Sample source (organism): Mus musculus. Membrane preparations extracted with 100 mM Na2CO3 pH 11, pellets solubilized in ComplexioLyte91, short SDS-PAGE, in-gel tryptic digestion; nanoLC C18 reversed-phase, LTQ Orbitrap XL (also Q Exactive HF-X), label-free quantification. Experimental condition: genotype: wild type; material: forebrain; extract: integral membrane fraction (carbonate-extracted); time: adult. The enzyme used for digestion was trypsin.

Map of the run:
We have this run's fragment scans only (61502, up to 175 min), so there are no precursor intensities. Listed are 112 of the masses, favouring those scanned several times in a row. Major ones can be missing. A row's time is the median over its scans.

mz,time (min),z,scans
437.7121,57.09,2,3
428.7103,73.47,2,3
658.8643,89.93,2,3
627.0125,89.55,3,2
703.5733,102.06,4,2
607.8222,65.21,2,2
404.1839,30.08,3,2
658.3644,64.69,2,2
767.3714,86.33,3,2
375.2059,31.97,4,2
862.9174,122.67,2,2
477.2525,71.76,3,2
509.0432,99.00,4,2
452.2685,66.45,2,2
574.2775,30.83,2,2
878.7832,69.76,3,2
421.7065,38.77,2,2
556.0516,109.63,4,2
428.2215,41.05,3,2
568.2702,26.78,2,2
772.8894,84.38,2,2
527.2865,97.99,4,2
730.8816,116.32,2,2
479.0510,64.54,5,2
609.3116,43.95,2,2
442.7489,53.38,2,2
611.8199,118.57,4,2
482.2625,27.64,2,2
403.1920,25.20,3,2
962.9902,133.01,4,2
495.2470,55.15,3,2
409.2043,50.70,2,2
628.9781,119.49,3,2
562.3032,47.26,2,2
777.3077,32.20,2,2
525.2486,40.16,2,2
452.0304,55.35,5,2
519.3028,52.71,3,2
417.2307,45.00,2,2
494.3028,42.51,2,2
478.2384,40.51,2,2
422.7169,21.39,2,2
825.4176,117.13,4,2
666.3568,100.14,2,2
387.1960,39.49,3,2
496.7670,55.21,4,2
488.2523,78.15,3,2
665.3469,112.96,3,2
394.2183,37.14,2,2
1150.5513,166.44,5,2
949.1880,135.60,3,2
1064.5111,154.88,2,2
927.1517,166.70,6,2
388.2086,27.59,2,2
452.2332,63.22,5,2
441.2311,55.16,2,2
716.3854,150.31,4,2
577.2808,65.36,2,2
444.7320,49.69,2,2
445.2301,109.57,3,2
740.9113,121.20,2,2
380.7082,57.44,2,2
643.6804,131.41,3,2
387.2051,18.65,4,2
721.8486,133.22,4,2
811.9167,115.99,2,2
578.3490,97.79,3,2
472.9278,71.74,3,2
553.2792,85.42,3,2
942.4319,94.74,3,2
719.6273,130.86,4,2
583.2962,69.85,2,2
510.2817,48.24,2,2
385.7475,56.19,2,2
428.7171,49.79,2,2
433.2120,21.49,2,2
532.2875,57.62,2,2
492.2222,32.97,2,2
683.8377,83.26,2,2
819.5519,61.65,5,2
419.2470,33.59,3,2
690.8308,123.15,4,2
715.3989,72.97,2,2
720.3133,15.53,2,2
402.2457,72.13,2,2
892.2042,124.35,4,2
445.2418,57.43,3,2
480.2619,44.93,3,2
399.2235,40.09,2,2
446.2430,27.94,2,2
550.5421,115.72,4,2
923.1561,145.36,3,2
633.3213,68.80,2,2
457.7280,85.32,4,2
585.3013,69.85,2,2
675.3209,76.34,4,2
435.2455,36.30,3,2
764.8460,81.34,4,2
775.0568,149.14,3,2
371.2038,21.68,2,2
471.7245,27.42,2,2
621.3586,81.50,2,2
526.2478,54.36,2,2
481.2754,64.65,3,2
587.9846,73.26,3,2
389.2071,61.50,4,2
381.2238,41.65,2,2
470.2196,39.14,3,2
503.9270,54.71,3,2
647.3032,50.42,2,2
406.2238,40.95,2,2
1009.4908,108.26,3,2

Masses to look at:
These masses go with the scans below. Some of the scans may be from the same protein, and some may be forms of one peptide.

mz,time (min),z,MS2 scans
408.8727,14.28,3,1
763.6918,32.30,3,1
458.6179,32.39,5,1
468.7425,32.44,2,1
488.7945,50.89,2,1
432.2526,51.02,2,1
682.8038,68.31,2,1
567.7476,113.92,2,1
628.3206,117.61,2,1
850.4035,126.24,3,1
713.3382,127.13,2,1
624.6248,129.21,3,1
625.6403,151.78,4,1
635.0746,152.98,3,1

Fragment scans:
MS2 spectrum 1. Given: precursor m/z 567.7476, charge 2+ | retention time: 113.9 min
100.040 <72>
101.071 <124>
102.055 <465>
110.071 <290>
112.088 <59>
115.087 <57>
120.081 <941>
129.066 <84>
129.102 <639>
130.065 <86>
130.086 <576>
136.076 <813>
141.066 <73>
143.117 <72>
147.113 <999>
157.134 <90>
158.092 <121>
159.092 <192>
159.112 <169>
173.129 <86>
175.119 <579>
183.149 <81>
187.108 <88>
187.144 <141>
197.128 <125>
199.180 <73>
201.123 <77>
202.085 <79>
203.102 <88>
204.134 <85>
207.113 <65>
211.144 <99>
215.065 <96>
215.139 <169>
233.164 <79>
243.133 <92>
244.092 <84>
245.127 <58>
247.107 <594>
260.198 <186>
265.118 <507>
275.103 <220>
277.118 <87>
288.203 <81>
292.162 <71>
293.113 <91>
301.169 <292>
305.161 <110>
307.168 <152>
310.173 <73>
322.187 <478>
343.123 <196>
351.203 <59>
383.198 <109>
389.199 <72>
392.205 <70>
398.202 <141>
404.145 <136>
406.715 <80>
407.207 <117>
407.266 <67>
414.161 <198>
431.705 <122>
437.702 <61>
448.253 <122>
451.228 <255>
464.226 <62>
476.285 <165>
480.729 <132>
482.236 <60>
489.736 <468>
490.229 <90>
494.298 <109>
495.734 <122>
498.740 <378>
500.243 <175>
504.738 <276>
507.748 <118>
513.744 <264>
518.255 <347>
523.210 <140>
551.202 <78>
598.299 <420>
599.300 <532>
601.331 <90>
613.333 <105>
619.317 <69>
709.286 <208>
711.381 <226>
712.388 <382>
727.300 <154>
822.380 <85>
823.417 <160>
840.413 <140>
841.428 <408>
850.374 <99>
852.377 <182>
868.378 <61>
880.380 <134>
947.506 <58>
Candidate: no confident match

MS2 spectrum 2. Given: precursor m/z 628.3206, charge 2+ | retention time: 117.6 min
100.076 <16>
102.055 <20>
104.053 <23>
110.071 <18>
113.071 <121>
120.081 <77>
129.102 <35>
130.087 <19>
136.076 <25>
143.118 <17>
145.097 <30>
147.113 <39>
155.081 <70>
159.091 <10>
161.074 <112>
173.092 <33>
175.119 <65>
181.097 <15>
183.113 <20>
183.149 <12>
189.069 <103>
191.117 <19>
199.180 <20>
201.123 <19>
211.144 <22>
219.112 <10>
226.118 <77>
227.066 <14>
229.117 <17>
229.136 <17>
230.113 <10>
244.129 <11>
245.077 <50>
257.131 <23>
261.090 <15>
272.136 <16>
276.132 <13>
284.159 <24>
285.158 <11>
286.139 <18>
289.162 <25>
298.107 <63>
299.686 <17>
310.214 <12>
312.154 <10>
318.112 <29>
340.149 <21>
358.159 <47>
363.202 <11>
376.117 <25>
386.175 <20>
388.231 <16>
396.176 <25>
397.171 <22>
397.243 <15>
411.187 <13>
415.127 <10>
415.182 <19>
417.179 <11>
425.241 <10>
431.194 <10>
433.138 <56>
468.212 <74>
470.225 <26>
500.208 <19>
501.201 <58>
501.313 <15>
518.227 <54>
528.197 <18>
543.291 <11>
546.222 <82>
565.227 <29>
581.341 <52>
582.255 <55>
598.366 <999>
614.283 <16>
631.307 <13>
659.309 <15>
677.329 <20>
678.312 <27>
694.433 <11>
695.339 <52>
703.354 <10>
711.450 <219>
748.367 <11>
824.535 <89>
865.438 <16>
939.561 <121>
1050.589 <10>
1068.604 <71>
Candidate: ATAFGILNGLC[Trioxidation]K (strong, 90%)
Source protein: Synaptic vesicle glycoprotein 2B (Sv2b, Q8BG39)
What each peak is:
- b3-H2O, 226.118
- immonium F, 120.081
- y4, 468.212
- b2-H2O, 155.081
- y2, 298.107
- y5, 582.255
- y6, 695.339
- y1, 147.113
- y1-H2O, 129.102
- b2, 173.092
- a2, 145.097
- y5-NH3, 565.227
- y6-NH3, 678.312
- y1-NH3, 130.087
- y8, 865.438
- y3, 411.187
- b3, 244.129
- b6-H2O, 543.291

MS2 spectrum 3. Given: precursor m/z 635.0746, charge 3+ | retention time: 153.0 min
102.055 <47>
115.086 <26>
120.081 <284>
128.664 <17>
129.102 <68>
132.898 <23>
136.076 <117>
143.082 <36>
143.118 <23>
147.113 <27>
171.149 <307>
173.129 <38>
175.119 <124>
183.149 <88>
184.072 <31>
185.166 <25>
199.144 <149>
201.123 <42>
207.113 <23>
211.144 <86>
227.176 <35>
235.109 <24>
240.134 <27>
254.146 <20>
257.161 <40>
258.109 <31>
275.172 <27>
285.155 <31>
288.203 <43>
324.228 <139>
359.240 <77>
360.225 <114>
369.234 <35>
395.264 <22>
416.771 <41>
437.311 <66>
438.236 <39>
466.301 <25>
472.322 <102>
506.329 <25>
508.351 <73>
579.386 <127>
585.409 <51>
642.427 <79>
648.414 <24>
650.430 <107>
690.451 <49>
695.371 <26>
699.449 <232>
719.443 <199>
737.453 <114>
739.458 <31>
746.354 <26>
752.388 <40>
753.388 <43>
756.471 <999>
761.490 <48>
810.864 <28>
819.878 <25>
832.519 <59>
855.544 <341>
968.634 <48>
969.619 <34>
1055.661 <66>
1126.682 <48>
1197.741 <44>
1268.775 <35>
Candidate: VVPILLAAASLVGGGLIALR (very strong, 99%)
Source protein: Synaptic vesicle glycoprotein 2B (Sv2b, Q8BG39)
What each peak is:
- y8, 756.471
- y9, 855.544
- a2, 171.149
- y7, 699.449
- b2, 199.144
- int PIL, 324.228
- int PILLAA, 579.386
- y1, 175.119
- y4, 472.322
- int PI-CO, 183.149
- int PI, 211.144
- y6, 642.427
- y3, 359.240
- int PILLA, 508.351
- int PILL, 437.311
- y11, 1055.661
- y5, 585.409
- y12, 1126.682
- y10, 968.634
- y13, 1197.741
- y2, 288.203
- int SL, 201.123
- int SL-CO, 173.129
- int AA, 143.082
- int IL, 227.176
- y14, 1268.775
- y8-NH3, 739.458
- int GGGL, 285.155
- int AA-CO, 115.086

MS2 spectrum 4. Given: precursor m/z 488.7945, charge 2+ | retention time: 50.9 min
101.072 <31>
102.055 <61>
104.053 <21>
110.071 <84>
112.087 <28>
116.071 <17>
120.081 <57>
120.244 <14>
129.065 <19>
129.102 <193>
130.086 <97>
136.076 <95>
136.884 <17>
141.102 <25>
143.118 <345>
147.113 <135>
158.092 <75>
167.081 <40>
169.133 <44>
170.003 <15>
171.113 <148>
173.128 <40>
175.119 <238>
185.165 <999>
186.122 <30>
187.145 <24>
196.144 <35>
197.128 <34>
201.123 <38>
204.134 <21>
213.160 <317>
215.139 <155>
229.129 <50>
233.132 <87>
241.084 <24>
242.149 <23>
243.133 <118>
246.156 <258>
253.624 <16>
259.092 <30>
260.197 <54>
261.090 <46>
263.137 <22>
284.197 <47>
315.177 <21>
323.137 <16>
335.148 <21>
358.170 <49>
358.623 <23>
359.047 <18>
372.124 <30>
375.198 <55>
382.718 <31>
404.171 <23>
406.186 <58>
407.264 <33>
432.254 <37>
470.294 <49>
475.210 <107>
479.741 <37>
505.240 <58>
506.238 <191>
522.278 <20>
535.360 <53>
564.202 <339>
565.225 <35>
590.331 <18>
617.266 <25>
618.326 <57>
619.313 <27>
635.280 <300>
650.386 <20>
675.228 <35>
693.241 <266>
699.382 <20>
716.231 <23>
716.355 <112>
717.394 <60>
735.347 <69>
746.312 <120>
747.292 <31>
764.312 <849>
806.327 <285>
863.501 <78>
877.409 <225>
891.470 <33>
Candidate: LVNDKFIK (very strong, 99%)
Source protein: Synaptic vesicle glycoprotein 2B (Sv2b, Q8BG39)
What each peak is:
- a2, 185.165
- b2, 213.160
- y1-H2O, 129.102
- y1, 147.113
- y1-NH3, 130.086
- y7, 863.501
- b6, 717.394
- int NDKF, 505.240
- immonium F, 120.081
- y2, 260.197
- y4, 535.360
- int NDK, 358.170
- y7^2+, 432.254
- y3, 407.264
- y6^2+, 382.718
- y5, 650.386
- b6-H2O, 699.382
Another precursor seems to contribute: VLEEMEAR, 2+, precursor 488.74. Ions: y1 175.119, y2 246.156, y3 375.198, y4 506.238, y5 635.280, y7 877.409

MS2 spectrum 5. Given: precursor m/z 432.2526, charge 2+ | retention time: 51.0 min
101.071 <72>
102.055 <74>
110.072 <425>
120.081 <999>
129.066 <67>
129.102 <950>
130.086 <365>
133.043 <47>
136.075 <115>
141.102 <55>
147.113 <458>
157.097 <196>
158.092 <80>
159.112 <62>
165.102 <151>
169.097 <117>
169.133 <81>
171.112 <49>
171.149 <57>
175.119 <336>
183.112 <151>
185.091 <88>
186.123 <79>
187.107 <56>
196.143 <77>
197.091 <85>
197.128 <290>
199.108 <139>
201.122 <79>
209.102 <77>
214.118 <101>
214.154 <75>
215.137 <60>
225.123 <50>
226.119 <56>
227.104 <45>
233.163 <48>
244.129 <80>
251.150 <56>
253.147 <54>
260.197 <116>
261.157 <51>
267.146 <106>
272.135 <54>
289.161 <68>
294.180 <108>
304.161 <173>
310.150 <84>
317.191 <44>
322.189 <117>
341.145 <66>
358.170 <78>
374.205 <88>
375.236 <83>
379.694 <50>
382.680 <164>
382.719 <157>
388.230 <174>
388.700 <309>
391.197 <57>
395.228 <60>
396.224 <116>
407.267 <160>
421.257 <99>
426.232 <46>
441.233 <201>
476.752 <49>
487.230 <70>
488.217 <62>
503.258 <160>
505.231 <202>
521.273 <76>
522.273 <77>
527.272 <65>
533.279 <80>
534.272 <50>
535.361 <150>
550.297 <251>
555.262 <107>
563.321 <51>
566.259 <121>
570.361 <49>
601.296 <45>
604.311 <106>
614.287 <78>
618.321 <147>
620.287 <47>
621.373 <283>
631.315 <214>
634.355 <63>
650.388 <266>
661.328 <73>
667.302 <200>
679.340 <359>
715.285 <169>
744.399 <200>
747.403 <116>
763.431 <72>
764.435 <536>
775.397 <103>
Compared with scan 4, this peptide measures about 113.08 Da lighter. The peaks in common include that scan's y1, y2, y3, y4, y5 and y6^2+. Moved by the same mass: that scan's b6 to 604.311 (b5 here).
Candidate: VNDKFIK (very strong, 99%)
Source protein: Synaptic vesicle glycoprotein 2B (Sv2b, Q8BG39)
What each peak is:
- immonium F, 120.081
- y1-H2O, 129.102
- y6, 764.435
- y1, 147.113
- y1-NH3, 130.086
- y5, 650.388
- y3, 407.267
- y6^2+, 382.719
- y4, 535.361
- y2, 260.197
- y6-NH3, 747.403
- b5, 604.311
- b2, 214.118
- y6-NH3^2+, 374.205
- b2-NH3, 197.091
- a2, 186.123
- int NDK, 358.170
- int DKF, 391.197

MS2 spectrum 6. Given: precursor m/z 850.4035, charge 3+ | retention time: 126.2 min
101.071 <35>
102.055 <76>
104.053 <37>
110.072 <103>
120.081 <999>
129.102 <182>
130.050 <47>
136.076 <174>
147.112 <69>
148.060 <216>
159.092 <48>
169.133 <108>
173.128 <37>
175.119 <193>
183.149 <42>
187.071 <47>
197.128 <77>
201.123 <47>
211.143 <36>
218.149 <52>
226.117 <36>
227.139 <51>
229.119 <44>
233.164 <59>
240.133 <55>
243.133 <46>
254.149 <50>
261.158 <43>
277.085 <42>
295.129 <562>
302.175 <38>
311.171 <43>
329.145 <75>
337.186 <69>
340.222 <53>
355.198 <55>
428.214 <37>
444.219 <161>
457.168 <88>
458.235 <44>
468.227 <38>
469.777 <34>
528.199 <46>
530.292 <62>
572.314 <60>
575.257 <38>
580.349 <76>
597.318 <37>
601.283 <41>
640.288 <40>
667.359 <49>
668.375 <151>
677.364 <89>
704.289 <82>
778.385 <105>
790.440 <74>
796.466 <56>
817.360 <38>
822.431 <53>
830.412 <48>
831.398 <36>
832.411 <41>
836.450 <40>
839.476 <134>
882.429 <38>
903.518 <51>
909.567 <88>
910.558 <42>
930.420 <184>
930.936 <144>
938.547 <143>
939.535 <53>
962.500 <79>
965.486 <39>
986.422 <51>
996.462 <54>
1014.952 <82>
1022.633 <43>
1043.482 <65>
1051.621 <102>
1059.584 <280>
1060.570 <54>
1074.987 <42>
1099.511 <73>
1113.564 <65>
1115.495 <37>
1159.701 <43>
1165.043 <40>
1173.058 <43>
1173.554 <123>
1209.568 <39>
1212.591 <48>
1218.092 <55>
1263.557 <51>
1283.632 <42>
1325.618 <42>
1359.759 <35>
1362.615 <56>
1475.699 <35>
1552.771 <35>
Candidate: AAGEVM[Oxidation]EPANLLAEEKDEDLLFE (very strong, 99%)
Source protein: V-type proton ATPase subunit D (Atp6v1d, P57746)
What each peak is:
- immonium F, 120.081
- y2, 295.129
- y1, 148.060
- b19^2+, 1014.952
- b7, 704.289
- immonium E, 102.055
- b4, 329.145
- b11, 1099.511
- b10, 986.422
- y14-H2O^2+, 830.412
- b12, 1212.591
- y1-H2O, 130.050
- b13, 1283.632
- immonium M, 104.053
- b5, 428.214

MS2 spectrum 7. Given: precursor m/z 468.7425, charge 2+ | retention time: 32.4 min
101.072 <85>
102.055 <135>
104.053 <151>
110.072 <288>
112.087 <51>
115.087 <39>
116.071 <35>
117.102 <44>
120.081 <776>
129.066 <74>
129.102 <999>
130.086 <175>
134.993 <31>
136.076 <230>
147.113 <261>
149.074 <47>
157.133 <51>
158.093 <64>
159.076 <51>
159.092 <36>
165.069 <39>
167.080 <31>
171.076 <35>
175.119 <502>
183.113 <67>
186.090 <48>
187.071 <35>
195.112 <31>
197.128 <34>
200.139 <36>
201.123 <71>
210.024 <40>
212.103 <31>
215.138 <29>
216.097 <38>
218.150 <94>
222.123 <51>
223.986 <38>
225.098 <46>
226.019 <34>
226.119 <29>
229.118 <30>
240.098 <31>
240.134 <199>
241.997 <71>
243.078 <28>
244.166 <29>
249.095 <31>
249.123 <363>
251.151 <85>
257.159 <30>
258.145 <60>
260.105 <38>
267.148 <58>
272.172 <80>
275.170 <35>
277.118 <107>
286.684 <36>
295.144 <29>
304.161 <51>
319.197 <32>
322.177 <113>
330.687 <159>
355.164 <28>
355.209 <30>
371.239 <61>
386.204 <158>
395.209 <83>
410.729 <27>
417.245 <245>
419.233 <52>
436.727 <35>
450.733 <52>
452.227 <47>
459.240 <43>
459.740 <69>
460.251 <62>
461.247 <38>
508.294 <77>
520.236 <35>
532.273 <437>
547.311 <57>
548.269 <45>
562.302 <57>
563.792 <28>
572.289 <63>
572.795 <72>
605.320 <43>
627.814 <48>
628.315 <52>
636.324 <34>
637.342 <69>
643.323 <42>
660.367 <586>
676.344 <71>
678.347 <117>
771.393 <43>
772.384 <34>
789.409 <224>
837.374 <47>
Candidate: FEKDLER (very strong, 99%)
Source protein: V-type proton ATPase subunit D (Atp6v1d, P57746)
What each peak is:
- immonium F, 120.081
- y5, 660.367
- y1, 175.119
- y4, 532.273
- a2, 249.123
- y3, 417.245
- y6, 789.409
- int EK-H2O, 240.134
- y5^2+, 330.687
- y6-H2O^2+, 386.204
- immonium E, 102.055
- y5-NH3^2+, 322.177
- b2, 277.118
- y6^2+, 395.209
- int DL-CO, 201.123
- parent-H2O^2+, 459.740
- y1-NH3, 158.093
- int EK, 258.145
- y2, 304.161
- immonium R-NH3, 112.087
- y6-H2O, 771.393
- b4, 520.236
- y6-NH3, 772.384
- int DL, 229.118

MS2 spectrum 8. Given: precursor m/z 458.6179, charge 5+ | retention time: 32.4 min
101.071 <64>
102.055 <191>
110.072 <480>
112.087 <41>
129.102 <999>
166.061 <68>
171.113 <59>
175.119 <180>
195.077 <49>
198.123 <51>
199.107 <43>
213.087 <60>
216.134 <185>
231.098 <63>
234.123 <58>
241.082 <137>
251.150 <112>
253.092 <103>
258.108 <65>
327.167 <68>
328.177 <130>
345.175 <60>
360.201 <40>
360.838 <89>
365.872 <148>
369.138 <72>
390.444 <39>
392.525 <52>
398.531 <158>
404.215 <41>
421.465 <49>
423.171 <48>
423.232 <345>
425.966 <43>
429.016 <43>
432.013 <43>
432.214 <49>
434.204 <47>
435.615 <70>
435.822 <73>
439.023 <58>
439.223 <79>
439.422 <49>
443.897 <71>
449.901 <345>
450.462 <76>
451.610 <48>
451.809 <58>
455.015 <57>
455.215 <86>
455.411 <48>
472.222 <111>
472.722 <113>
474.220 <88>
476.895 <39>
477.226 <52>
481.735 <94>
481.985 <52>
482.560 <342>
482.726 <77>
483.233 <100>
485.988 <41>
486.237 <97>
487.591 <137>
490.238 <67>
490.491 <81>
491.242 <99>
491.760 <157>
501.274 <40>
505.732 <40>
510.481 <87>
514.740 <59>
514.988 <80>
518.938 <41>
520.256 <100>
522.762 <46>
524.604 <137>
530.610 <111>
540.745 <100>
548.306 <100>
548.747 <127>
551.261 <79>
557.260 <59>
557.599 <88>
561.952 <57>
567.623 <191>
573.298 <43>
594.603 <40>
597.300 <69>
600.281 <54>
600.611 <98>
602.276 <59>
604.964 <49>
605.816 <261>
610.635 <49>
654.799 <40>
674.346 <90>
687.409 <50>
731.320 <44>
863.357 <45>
Candidate: KEESVRMQSSVSESSFQMGR (strong, 90%)
Source protein: Synaptopodin-2 (Synpo2, E9Q1U2)
What each peak is:
- immonium E, 102.055
- y1, 175.119
- y4, 491.242
- b16^3+ 13C, 600.611
- b8-NH3^2+, 486.237
- b4, 474.220
- parent-NH3^5+, 455.215
- b15^3+, 551.261
- immonium Q, 101.071
- parent-H2O^5+, 455.015
- b16^3+, 600.281
- parent-NH3^5+ 13C, 455.411
- b5, 573.298
- immonium R-NH3, 112.087

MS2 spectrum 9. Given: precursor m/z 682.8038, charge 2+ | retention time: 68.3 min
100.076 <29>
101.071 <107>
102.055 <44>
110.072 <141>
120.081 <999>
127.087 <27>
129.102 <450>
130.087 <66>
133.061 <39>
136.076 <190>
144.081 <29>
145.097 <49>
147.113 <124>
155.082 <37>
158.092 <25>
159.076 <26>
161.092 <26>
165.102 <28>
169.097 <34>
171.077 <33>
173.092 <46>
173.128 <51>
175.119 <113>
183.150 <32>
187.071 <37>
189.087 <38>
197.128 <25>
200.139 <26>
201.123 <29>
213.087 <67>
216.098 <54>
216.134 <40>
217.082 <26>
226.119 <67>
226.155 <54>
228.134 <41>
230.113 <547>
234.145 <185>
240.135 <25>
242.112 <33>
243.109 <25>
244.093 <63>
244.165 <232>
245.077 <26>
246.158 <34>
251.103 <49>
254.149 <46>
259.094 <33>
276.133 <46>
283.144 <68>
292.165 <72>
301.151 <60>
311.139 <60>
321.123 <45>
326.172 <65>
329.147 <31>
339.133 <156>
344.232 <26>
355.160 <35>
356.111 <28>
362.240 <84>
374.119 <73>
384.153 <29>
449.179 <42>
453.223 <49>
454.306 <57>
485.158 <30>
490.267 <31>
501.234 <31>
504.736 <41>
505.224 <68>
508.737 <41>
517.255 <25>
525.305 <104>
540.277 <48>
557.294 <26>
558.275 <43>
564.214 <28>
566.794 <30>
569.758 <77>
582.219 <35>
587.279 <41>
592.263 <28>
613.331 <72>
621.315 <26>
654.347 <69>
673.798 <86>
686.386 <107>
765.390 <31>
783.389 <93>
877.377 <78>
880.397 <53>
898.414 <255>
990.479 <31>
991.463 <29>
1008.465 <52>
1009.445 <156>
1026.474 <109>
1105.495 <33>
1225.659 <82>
Candidate: [Formyl]-YFQDEEYKSK (moderate, 80%) / anything else (very weak, 20%)
Source protein: Synaptic vesicle glycoprotein 2B (Sv2b, Q8BG39), if the peptide is right
What each peak is:
- immonium F, 120.081
- y1-H2O, 129.102
- y7, 898.414
- immonium Y, 136.076
- y2, 234.145
- b2, 339.133
- y8-NH3, 1009.445
- y1, 147.113
- y8, 1026.474
- immonium Q, 101.071
- y4, 525.305
- y6, 783.389
- parent-H2O^2+, 673.798
- y3, 362.240
- int DEE, 374.119
- int YK, 292.165
- y5, 654.347
- y8-NH3^2+, 505.224
- y1-NH3, 130.087
- int QD, 244.093
- a2, 311.139
- int QD-CO, 216.098
- y7-H2O, 880.397
- y8-H2O, 1008.465
- int FQ, 276.133
- b2-H2O, 321.123
- immonium E, 102.055
- b3-H2O, 449.179
- y9^2+, 587.279
- y8-H2O^2+, 504.736
- y2-H2O, 216.134
- b4, 582.219
- int EE, 259.094
- int DEE-H2O, 356.111
- b4-H2O, 564.214
- int DE, 245.077
- y3-H2O, 344.232
- int DE-CO, 217.082

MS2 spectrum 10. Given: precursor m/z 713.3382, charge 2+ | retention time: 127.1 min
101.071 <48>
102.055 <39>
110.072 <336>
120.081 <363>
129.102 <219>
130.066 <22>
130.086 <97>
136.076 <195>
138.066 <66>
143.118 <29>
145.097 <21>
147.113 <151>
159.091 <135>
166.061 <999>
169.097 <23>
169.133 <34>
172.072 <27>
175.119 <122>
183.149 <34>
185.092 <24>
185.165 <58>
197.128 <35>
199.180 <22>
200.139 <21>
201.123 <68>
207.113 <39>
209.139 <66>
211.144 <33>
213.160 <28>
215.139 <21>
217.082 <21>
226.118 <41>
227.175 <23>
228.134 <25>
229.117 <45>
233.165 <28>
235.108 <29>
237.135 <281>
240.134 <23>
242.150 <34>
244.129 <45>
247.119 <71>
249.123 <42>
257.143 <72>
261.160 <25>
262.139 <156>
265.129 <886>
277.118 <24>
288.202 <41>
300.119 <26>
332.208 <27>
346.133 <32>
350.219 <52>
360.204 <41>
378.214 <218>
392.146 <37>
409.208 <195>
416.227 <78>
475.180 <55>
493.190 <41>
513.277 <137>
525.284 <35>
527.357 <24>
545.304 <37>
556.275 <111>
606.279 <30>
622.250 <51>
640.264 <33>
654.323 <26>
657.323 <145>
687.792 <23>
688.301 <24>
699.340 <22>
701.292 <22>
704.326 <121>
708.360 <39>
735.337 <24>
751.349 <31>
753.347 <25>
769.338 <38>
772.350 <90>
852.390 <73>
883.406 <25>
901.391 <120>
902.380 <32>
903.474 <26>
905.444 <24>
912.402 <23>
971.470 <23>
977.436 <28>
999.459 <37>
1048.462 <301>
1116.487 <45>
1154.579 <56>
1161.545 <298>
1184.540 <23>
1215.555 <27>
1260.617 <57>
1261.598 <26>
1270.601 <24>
Candidate: [Formyl]-HVLFEDTFFDK (strong, 85%) / anything else (very weak, 15%)
Source protein: Synaptic vesicle glycoprotein 2B (Sv2b, Q8BG39)
What each peak is:
- b1, 166.061
- b2, 265.129
- immonium F, 120.081
- immonium H, 110.072
- y8, 1048.462
- y9, 1161.545
- a2, 237.135
- y1-H2O, 129.102
- b3, 378.214
- y3, 409.208
- y2, 262.139
- y1, 147.113
- y5, 657.323
- parent-H2O^2+, 704.326
- y7, 901.391
- y4, 556.275
- y1-NH3, 130.086
- y6, 772.350
- b7-H2O, 852.390
- b2-H2O, 247.119
- a1, 138.066
- int VL-CO, 185.165
- y10, 1260.617
- a3, 350.219
- y2-H2O, 244.129
- int TF, 249.123
- b3-H2O, 360.204
- int FEDT, 493.190
- immonium E, 102.055
- int FED, 392.146
- b8-H2O, 999.459
- b4, 525.284
- int LF-CO, 233.165
- int VL, 213.160
- b5, 654.323
- int LF, 261.160
- int FE, 277.118
- int DT, 217.082

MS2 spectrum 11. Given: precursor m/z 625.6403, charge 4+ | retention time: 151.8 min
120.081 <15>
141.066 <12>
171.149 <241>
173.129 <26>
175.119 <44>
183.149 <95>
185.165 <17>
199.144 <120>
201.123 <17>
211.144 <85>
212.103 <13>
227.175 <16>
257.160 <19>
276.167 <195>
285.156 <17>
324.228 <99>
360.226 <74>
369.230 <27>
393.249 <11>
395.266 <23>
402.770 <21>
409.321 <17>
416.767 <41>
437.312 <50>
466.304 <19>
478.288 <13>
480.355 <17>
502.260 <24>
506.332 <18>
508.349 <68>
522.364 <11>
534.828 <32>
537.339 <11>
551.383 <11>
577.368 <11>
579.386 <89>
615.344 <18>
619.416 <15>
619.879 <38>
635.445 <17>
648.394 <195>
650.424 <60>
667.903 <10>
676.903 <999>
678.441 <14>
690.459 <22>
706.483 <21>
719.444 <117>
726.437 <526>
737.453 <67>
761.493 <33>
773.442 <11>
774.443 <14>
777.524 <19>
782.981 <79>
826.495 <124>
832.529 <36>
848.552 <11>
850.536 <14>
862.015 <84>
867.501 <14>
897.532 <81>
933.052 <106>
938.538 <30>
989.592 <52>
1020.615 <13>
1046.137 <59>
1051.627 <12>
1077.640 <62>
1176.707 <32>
Candidate: VVPILLAAASLVGGGLIALRLPETR (very strong, 99%)
Source protein: Synaptic vesicle glycoprotein 2B (Sv2b, Q8BG39)
What each peak is:
- y13^2+, 676.903
- y14^2+, 726.437
- a2, 171.149
- y2, 276.167
- y12^2+, 648.394
- y16^2+, 826.495
- b2, 199.144
- y19^2+, 933.052
- int PIL, 324.228
- int PI-CO, 183.149
- int PILLAA, 579.386
- int PI, 211.144
- y17^2+, 862.015
- y18^2+, 897.532
- y15^2+, 782.981
- int PILLA, 508.349
- y21^2+, 1046.137
- y20^2+, 989.592
- int PILL, 437.312
- y1, 175.119
- y11^2+, 619.879
- y9^2+, 534.828
- y8-NH3, 938.538
- int SL-CO, 173.129
- y4, 502.260
- b7, 706.483
- b8, 777.524
- y5, 615.344
- int GGGL, 285.156
- int SL, 201.123
- b6, 635.445
- int IL, 227.175
- y7-NH3, 867.501
- y8^2+, 478.288
- y9-NH3, 1051.627
- b9, 848.552
- b5, 522.364
- y13-H2O^2+, 667.903

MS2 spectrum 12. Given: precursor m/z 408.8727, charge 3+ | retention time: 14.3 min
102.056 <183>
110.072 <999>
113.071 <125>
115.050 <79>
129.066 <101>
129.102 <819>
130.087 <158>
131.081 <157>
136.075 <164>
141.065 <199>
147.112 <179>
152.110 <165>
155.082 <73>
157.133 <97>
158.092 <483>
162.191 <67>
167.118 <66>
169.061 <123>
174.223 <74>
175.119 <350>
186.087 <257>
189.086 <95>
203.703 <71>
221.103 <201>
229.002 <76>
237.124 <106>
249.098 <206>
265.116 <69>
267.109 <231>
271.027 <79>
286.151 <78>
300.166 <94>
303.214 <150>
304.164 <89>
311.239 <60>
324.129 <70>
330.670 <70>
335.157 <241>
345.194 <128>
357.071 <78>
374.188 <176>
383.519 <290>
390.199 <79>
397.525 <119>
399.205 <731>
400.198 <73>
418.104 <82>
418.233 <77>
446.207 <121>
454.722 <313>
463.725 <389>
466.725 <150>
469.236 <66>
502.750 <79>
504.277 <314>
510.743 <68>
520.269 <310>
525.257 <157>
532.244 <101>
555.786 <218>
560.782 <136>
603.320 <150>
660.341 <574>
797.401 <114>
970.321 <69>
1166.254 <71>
Candidate: NALEHGGQDRK (very strong, 99%)
Source protein: Serine/threonine-protein phosphatase 6 regulatory subunit 2 (Ppp6r2, Q8R3Q2)
What each peak is:
- immonium H, 110.072
- y1-H2O, 129.102
- y7^2+, 399.205
- y6, 660.341
- a2, 158.092
- y8^2+, 463.725
- y8-H2O^2+, 454.722
- y9^2+, 520.269
- b2, 186.087
- int EH, 267.109
- y10^2+, 555.786
- int EH-H2O, 249.098
- immonium E, 102.056
- y1, 147.112
- y2^2+, 152.110
- y1-NH3, 130.087
- y2, 303.214
- y5, 603.320
- b2-NH3, 169.061
- y7, 797.401
- int GG, 115.050
- y7-H2O^2+, 390.199
- int EHG, 324.129

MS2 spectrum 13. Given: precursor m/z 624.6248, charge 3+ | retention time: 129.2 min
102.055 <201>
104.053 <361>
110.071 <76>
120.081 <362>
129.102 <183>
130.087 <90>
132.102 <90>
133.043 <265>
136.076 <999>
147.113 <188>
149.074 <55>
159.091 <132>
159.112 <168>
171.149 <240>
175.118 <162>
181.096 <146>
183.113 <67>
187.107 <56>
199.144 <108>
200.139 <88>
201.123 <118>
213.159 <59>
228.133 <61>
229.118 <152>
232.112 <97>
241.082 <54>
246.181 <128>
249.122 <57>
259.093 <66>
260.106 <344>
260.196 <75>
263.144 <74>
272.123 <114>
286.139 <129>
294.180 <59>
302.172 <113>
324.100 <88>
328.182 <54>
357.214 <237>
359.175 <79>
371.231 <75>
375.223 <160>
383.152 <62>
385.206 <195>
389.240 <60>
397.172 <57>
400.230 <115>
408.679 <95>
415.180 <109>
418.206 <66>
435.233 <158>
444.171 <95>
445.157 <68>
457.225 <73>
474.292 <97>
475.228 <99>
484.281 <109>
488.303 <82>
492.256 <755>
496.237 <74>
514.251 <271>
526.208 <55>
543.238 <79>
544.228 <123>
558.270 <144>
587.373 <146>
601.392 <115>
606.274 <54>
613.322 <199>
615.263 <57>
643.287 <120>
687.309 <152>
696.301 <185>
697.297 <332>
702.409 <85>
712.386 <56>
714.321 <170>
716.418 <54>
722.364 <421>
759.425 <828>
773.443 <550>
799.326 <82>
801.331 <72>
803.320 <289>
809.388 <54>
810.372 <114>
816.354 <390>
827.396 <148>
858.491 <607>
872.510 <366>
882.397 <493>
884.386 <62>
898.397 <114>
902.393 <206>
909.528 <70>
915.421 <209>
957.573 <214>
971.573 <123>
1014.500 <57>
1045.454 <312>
Candidate: QVWDNALYC[Carbamidomethyl]VMGPYR (very strong, 99%)
Source protein: Synaptic vesicle glycoprotein 2B (Sv2b, Q8BG39)
What each peak is:
- immonium Y, 136.076
- y4, 492.256
- y7, 882.397
- y6, 722.364
- immonium M, 104.053
- b6-NH3, 697.297
- y8, 1045.454
- immonium C(cam), 133.043
- b6-H2O, 696.301
- b6, 714.321
- y1, 175.118
- y3, 435.233
- b7, 827.396
- immonium W, 159.091
- b5, 643.287
- b7-NH3, 810.372
- y4-NH3, 475.228
- a2, 200.139
- y3-NH3, 418.206
- b2, 228.133
- b7-H2O, 809.388
- y5-NH3, 606.274
Another precursor seems to contribute: MQINAEEVVVGDLVEVK, 3+, precursor 624.66. Ions: y1 147.113, y2 246.181, b2 260.106, y3 375.223, y4 474.292, b5 558.270, y5 587.373, b6 687.309, y7 759.425, b7 816.354, y8 858.491, b8 915.421

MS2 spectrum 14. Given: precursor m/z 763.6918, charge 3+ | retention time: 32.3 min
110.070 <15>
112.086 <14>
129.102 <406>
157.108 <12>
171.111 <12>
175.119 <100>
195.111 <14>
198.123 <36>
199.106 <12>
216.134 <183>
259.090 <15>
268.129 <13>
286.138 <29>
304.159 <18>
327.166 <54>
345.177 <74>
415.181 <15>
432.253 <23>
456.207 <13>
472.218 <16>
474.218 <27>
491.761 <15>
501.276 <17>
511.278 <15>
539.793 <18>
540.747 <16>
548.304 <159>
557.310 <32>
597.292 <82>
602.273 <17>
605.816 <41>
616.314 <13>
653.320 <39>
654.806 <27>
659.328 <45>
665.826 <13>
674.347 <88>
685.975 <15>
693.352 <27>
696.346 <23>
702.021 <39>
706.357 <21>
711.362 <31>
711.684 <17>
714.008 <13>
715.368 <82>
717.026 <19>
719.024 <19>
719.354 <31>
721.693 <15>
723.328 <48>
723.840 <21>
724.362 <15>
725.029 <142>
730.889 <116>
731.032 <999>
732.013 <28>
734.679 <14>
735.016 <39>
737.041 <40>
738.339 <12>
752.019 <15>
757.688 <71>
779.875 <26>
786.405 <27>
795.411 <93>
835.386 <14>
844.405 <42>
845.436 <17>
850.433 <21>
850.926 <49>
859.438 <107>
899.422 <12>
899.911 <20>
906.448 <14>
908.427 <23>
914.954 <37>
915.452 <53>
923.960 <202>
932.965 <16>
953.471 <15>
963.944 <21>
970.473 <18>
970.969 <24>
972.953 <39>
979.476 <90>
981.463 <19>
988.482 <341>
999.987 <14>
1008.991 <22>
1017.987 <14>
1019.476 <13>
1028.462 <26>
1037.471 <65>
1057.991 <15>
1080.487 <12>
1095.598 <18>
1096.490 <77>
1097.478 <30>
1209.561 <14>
Candidate: KEESVRMQSSVSESSFQMGR (strong, 85%) / anything else (very weak, 15%)
Source protein: Synaptopodin-2 (Synpo2, E9Q1U2)
What each peak is:
- b8, 988.482
- y1, 175.119
- parent-H2O^3+, 757.688
- b4, 474.218
- y9, 1028.462
- y16^2+, 908.427
- b17^2+, 963.944
- b16^2+, 899.911
- b8-H2O, 970.473
- b19^2+, 1057.991
- immonium R-NH3, 112.086
- b4-H2O, 456.207
- b12-H2O^2+, 665.826
- y1-H2O, 157.108
- y16-H2O^2+, 899.422

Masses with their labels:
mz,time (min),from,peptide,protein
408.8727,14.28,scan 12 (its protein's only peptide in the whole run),NALEHGGQDRK,Ppp6r2 (rests on one peptide)
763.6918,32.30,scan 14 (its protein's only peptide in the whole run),KEESVRMQSSVSESSFQMGR,Synpo2 (rests on one peptide)
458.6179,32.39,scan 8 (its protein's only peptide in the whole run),KEESVRMQSSVSESSFQMGR,Synpo2 (rests on one peptide)
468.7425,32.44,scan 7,FEKDLER,Atp6v1d
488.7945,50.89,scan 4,LVNDKFIK,Sv2b
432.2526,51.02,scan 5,VNDKFIK,Sv2b
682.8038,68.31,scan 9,[Formyl]-YFQDEEYKSK (uncertain),"Sv2b, if the peptide is right"
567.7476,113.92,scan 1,no label,-
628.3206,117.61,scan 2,ATAFGILNGLC[Trioxidation]K,Sv2b
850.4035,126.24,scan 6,AAGEVM[Oxidation]EPANLLAEEKDEDLLFE,Atp6v1d
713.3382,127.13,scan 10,[Formyl]-HVLFEDTFFDK,Sv2b
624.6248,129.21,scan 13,QVWDNALYC[Carbamidomethyl]VMGPYR,Sv2b
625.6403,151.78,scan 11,VVPILLAAASLVGGGLIALRLPETR,Sv2b
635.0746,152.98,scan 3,VVPILLAAASLVGGGLIALR,Sv2b

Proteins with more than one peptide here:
- Scans 2, 3, 4, 5, 10, 11 and 13: 7 peptides of Synaptic vesicle glycoprotein 2B (Sv2b, Q8BG39). These scans cover residues 373-387, 454-461, 466-476, 624-635 and 654-678 of its 683 residues. Scan 9 may belong here too.
- Scans 6 and 7: 2 peptides of V-type proton ATPase subunit D (Atp6v1d, P57746). These scans cover residues 216-222 and 225-247 of its 247 residues.